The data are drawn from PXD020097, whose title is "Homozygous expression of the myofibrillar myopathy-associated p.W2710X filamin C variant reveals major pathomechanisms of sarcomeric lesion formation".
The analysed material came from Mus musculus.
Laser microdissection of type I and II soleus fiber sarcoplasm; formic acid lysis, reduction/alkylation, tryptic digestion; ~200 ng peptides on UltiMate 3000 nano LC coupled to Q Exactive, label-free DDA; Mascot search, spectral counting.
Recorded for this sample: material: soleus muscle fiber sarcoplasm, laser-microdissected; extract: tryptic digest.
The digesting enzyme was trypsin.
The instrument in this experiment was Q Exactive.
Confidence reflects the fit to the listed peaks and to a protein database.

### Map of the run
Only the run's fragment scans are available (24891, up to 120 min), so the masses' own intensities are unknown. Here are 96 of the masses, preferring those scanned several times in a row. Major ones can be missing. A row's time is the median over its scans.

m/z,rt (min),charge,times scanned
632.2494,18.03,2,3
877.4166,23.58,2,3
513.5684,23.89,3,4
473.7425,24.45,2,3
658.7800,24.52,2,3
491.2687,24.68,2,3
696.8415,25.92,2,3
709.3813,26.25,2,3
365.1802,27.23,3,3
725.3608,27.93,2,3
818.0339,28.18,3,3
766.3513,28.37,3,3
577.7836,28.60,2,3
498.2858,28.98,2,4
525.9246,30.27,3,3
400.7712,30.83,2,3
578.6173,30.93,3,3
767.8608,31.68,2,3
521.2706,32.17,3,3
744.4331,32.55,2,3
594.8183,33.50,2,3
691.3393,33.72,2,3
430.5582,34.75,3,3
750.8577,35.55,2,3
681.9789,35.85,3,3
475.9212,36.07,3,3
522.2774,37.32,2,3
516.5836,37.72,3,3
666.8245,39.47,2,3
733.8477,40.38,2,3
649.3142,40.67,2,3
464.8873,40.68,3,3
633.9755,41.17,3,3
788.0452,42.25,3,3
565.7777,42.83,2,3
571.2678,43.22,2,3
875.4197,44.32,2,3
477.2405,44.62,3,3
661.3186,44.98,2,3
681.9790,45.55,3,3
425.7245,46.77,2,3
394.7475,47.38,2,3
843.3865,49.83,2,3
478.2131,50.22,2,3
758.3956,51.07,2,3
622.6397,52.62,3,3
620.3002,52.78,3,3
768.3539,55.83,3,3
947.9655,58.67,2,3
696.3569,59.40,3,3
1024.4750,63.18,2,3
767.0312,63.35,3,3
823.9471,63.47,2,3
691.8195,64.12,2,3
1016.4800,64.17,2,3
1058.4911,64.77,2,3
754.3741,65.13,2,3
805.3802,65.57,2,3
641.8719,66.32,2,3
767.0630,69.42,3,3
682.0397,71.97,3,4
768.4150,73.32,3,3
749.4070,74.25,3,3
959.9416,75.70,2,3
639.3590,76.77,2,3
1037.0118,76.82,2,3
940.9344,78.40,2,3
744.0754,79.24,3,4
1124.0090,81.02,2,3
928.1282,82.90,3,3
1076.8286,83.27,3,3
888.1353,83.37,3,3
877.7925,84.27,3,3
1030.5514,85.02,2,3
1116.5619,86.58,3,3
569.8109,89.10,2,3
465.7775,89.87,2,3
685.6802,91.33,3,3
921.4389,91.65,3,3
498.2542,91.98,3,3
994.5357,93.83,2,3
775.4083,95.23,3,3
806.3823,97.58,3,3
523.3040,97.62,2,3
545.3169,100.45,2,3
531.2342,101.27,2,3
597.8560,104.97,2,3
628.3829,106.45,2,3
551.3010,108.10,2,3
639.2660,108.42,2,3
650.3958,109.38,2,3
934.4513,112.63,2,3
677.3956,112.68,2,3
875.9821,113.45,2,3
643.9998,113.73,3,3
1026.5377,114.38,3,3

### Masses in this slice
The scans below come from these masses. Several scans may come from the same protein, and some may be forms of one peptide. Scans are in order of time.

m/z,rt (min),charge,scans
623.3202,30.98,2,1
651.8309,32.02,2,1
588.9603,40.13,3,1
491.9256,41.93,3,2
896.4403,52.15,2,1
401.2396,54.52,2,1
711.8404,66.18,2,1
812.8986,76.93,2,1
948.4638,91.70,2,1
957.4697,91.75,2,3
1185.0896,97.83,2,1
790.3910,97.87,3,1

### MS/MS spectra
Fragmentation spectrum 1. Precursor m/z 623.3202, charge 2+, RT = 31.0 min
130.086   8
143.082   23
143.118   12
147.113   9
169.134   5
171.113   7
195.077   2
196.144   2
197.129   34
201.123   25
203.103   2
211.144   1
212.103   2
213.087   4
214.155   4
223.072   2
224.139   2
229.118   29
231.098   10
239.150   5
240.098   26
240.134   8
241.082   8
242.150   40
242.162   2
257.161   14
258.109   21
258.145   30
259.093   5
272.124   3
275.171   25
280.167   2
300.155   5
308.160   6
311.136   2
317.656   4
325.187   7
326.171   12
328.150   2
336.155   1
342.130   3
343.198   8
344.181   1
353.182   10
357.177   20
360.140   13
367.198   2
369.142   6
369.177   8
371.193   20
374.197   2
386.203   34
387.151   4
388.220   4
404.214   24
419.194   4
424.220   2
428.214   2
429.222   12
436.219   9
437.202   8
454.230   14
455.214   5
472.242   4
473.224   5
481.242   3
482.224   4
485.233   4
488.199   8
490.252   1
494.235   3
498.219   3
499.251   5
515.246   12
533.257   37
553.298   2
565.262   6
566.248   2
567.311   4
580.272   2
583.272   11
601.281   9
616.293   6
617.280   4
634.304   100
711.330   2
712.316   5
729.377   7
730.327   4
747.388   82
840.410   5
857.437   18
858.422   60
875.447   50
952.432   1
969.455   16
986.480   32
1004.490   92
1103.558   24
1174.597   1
Leading candidate: AAVEQLTEEQK
Probability: 99%
From: Troponin C, slow skeletal and cardiac muscles (Tnnc1, P19123)
Ion assignments:
y1-NH3: 130.086
b2: 143.082
int. AV-CO: 143.118
y1: 147.113
int. AV: 171.113
int. VE-CO: 201.123
int. TE-CO: 203.103
int. TE-H2O: 213.087
a3: 214.155
b3-H2O: 224.139
int. VE: 229.118
int. TE: 231.098
int. EQ-H2O: 240.098
int. EE-H2O: 241.082
b3: 242.150
y2-H2O: 257.161
int. EQ: 258.109
y2-NH3: 258.145
int. EE: 259.093
y2: 275.171
int. AVE: 300.155
y5++: 317.656
int. LTE-H2O: 326.171
int. TEE-H2O: 342.130
a4: 343.198
int. LTE: 344.181
b4-H2O: 353.182
int. VEQ: 357.177
int. TEE: 360.140
int. EEQ-H2O: 369.142
b4: 371.193
y6++: 374.197
y3-H2O: 386.203
int. EEQ: 387.151
y3: 404.214
int. AVEQ: 428.214
y7-H2O++: 429.222
int. EQLT: 472.242
int. LTEE: 473.224
b5-H2O: 481.242
b5-NH3: 482.224
int. TEEQ: 488.199
y8-NH3++: 494.235
b5: 499.251
y4-H2O: 515.246
y4: 533.257
y5-H2O: 616.293
y5-NH3: 617.280
y5: 634.304
y6-H2O: 729.377
y6: 747.388
y7-H2O: 857.437
y7-NH3: 858.422
y7: 875.447
y8-H2O: 986.480
y8: 1004.490
y9: 1103.558
y10: 1174.597

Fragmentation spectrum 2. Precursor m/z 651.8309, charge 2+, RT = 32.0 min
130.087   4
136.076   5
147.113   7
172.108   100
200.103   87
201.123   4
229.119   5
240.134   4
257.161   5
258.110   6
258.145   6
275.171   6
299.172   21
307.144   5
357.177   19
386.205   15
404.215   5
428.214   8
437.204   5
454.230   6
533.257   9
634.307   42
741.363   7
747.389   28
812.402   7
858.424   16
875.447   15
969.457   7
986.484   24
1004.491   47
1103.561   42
Relative to scan 1, this peptide measures about 57.02 Da heavier. The peaks in common include that scan's y2, y3, y4, y5, y6, y7, y8 and y9. Shifted by that mass: scan 1's b2 to 200.103, b3 to 299.172, b4 to 428.214.
Leading candidate: (cam)-AAVEQLTEEQK
Probability: 70%
From: Troponin C, slow skeletal and cardiac muscles (Tnnc1, P19123), if the peptide is right
Ion assignments:
y1-NH3: 130.087
y1: 147.113
a2: 172.108
b2: 200.103
int. VE-CO: 201.123
int. VE: 229.119
y2-H2O: 257.161
int. EQ: 258.110
y2-NH3: 258.145
y2: 275.171
b3: 299.172
int. VEQ: 357.177
y3-H2O: 386.205
y3: 404.215
b4: 428.214
y4: 533.257
y5: 634.307
y6: 747.389
y7-NH3: 858.424
y7: 875.447
y8-H2O: 986.484
y8: 1004.491
y9: 1103.561

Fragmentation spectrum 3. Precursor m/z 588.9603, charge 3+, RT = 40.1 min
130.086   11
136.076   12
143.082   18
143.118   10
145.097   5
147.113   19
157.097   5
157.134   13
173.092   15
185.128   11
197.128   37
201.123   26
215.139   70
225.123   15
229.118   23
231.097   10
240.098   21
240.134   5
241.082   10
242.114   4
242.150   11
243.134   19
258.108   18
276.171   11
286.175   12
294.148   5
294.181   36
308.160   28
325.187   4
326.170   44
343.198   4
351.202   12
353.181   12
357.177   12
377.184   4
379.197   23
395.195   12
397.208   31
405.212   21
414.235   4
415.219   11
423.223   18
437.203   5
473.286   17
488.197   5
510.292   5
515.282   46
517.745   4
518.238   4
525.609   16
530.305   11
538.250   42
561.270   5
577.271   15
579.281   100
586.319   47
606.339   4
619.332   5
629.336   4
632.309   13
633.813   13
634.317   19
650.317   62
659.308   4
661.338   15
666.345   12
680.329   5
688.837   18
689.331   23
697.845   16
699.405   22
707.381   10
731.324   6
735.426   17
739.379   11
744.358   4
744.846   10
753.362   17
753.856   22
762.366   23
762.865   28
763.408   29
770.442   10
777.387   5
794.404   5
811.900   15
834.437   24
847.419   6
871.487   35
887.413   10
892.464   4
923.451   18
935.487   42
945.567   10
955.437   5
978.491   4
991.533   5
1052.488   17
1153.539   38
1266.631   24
Compared with scan 1, the neutral mass is about 519.23 Da heavier. Shared peaks include scan 1's b2, b3 and y1. Moved by the same mass, divided by the ion's charge: scan 1's y2 to 794.404 (y6 here), y3 to 923.451 (y7 here), y4 to 1052.488 (y8 here), y5 to 1153.539 (y9 here), y5++ to 577.271 (y9++ here).
Leading candidate: AAVEQLTEEQKN(deam)EFK
Probability: 99%
From: Troponin C, slow skeletal and cardiac muscles (Tnnc1, P19123)
Ion assignments:
y1-NH3: 130.086
b2: 143.082
y1: 147.113
b3: 242.150
y2-H2O: 276.171
y2: 294.181
int. QLT-H2O: 325.187
int. QLT: 343.198
b4-H2O: 353.181
int. VEQ: 357.177
y3-H2O: 405.212
y3: 423.223
int. TEEQ: 488.197
y8-H2O++: 517.745
y8-NH3++: 518.238
y4: 538.250
y9++: 577.271
y10++: 633.813
y10++ 13C: 634.317
y5: 666.345
y11-H2O++: 688.837
y11-NH3++: 689.331
y11++: 697.845
y12-H2O++: 753.362
y12-NH3++: 753.856
y12++: 762.366
y12++ 13C: 762.865
y6: 794.404
y13++: 811.900
y14++: 847.419
y7: 923.451
y8: 1052.488
y9: 1153.539
y10: 1266.631

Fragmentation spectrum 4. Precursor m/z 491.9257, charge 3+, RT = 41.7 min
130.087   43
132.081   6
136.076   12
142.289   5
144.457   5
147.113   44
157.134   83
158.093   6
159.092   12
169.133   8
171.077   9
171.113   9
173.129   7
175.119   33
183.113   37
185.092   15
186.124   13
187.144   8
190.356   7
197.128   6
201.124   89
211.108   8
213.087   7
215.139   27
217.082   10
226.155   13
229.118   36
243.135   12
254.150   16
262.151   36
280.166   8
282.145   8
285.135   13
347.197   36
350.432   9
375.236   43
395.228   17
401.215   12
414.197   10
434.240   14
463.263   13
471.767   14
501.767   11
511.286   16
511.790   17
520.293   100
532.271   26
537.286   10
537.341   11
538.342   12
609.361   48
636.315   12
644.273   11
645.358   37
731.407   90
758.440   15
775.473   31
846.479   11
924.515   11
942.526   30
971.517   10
Leading candidate: unidentified

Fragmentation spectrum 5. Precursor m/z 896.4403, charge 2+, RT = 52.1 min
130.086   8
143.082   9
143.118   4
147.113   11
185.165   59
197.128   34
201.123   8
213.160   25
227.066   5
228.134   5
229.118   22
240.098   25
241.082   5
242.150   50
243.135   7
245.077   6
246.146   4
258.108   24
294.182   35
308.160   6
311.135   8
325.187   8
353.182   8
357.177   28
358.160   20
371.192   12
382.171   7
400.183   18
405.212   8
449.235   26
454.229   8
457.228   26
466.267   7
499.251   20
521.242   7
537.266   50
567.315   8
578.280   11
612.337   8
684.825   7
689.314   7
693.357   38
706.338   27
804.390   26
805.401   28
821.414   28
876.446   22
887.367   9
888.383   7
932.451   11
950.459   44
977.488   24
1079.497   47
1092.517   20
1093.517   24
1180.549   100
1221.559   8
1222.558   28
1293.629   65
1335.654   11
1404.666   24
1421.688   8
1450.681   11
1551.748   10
Compared with scan 3, the neutral mass is about 27.01 Da heavier. Recurring here: that scan's b2, b3, y1 and y2. Shifted by that mass: that scan's y5 to 693.357, y6 to 821.414, y7 to 950.459, y8 to 1079.497, y9 to 1180.549.
Leading candidate: AAVEQLTEEQK(fo)NEFK
Probability: 90%
From: Troponin C, slow skeletal and cardiac muscles (Tnnc1, P19123)
Ion assignments:
y1-NH3: 130.086
b2: 143.082
y1: 147.113
int. VE-CO: 201.123
int. VE: 229.118
int. EQ-H2O: 240.098
b3: 242.150
int. EQ: 258.108
y2: 294.182
b4-H2O: 353.182
int. VEQ: 357.177
b4: 371.192
int. K(fo)NE-H2O: 382.171
int. K(fo)NE: 400.183
y3-H2O: 405.212
b5: 499.251
y4: 537.266
b6: 612.337
y5: 693.357
y6-NH3: 804.390
y6: 821.414
y7-H2O: 932.451
y7: 950.459
y8: 1079.497
y9: 1180.549
y10: 1293.629
y11-NH3: 1404.666
y11: 1421.688

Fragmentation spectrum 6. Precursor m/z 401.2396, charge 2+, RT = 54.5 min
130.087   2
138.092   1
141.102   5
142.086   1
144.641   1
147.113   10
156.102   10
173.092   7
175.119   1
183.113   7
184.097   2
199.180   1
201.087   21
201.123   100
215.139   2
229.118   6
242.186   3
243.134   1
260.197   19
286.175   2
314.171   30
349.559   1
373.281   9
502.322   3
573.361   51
Leading candidate: DIAEIIK
Probability: 85%
From: Laminin subunit gamma-1 (Lamc1, P02468)
Ion assignments:
y1-NH3: 130.087
y1: 147.113
int. AE-CO: 173.092
int. AE: 201.087
a2: 201.123
int. EI-CO: 215.139
b2: 229.118
y2-H2O: 242.186
int. EI: 243.134
y2: 260.197
int. IAE: 314.171
y3: 373.281
y4: 502.322
y5: 573.361

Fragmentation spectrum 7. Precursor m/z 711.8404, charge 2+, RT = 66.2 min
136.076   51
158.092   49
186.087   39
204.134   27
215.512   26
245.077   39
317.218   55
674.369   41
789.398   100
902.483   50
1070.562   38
Leading candidate: no peptide assigned

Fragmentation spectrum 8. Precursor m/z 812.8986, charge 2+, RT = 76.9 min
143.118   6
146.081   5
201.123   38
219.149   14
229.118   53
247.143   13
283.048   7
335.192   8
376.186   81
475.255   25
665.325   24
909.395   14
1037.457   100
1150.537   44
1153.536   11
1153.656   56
Leading candidate: DIFVLGAEDGC(cam)ISTK
Probability: 99%
From: Troponin C, slow skeletal and cardiac muscles (Tnnc1, P19123)
Ion assignments:
a2: 201.123
int. FV-CO: 219.149
b2: 229.118
int. FV: 247.143
y3: 335.192
b3: 376.186
b4: 475.255
y6: 665.325
y8: 909.395
y10: 1037.457
y11: 1150.537

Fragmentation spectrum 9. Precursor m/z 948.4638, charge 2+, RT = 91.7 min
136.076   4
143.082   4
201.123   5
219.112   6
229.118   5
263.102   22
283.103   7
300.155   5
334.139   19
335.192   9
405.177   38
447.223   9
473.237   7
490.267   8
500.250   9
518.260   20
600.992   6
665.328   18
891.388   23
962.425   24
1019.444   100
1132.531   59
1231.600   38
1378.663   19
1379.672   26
Leading candidate: AAFDIFVLGAED(-h2o)GC(cam)ISTK
Probability: 65%
Lower-ranked matches: AAFDIFVLGAE(-h2o)DGC(cam)ISTK - 25%
From: Troponin C, slow skeletal and cardiac muscles (Tnnc1, P19123)
Ion assignments for the leading candidate:
b2: 143.082
int. IS: 201.123
int. AF: 219.112
int. DI: 229.118
int. FD: 263.102
int. AFD: 334.139
y3: 335.192
b4: 405.177
int. AFDI: 447.223
a5: 490.267
b5-H2O: 500.250
b5: 518.260
b6: 665.328
y8: 891.388
y9: 962.425
y10: 1019.444
y11: 1132.531
b12: 1231.600
y13: 1378.663
y13 13C: 1379.672

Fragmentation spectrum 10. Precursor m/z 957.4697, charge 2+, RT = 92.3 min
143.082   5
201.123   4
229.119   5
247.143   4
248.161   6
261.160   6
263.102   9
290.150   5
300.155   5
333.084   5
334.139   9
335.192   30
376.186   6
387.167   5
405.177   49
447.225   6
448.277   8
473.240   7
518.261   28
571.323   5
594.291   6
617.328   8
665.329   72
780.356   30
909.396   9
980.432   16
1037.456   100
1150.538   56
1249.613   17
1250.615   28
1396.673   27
Relative to scan 8, the neutral mass is about 289.14 Da heavier. The peaks in common include that scan's y3, y8, y10 and y11. Moved by the same mass: scan 8's b2 to 518.261 (b5 here), b3 to 665.329 (b6 here).
Leading candidate: AAFDIFVLGAEDGC(cam)ISTK
Probability: 99%
From: Troponin C, slow skeletal and cardiac muscles (Tnnc1, P19123)
Ion assignments:
b2: 143.082
int. IS: 201.123
int. DI: 229.119
int. FV: 247.143
y2: 248.161
int. IF: 261.160
int. FD: 263.102
b3: 290.150
int. DGC(cam): 333.084
int. AFD: 334.139
y3: 335.192
int. FDI: 376.186
b4-H2O: 387.167
b4: 405.177
int. AFDI: 447.225
y4: 448.277
b5: 518.261
b6: 665.329
y7: 780.356
y8: 909.396
y9: 980.432
y10: 1037.456
y11: 1150.538
b12: 1249.613
y13: 1396.673

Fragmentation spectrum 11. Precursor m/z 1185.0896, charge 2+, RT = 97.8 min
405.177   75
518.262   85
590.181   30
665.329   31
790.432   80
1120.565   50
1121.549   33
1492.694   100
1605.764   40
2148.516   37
Leading candidate: AAFDIFVLGAEDGC(cam)ISTK(fo)ELGK
Probability: 30%
From: Troponin C, slow skeletal and cardiac muscles (Tnnc1, P19123), if the peptide is right
Ion assignments:
b4: 405.177
b5: 518.262
b6: 665.329
y7: 790.432
y10: 1120.565
y14: 1492.694
y15: 1605.764

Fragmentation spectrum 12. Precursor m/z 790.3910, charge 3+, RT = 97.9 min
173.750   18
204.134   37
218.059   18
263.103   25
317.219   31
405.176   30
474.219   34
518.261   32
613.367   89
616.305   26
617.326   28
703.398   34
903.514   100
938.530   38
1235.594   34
Leading candidate: AAFDIFVLGAEDGC(cam)ISTK(fo)ELGK
Probability: 40%
From: Troponin C, slow skeletal and cardiac muscles (Tnnc1, P19123), if the peptide is right
Ion assignments:
y2: 204.134
int. GC(cam): 218.059
int. FD: 263.103
y3: 317.219
b4: 405.176
int. STK(fo)E: 474.219
b5: 518.261
y6: 703.398
y8: 903.514
y11: 1235.594

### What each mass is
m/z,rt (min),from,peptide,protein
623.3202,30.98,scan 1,AAVEQLTEEQK,Tnnc1
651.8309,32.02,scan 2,(cam)-AAVEQLTEEQK (uncertain),"Tnnc1, if the peptide is right"
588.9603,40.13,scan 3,AAVEQLTEEQKN(deam)EFK,Tnnc1
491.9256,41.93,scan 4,not assigned,-
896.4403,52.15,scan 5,AAVEQLTEEQK(fo)NEFK,Tnnc1
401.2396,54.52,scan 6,DIAEIIK,Lamc1
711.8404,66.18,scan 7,not assigned,-
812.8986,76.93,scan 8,DIFVLGAEDGC(cam)ISTK,Tnnc1
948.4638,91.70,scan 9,AAFDIFVLGAED(-h2o)GC(cam)ISTK (site uncertain),Tnnc1
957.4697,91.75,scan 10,AAFDIFVLGAEDGC(cam)ISTK,Tnnc1
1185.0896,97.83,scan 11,AAFDIFVLGAEDGC(cam)ISTK(fo)ELGK (only a guess),"Tnnc1, if the peptide is right"
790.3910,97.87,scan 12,AAFDIFVLGAEDGC(cam)ISTK(fo)ELGK (only a guess),"Tnnc1, if the peptide is right"

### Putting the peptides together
- Scans 1, 3, 5, 8, 9 and 10: 4 peptides of Troponin C, slow skeletal and cardiac muscles (Tnnc1, P19123). These scans cover residues 7-39 of its 161 residues. Scans 2, 11 and 12 may belong here too.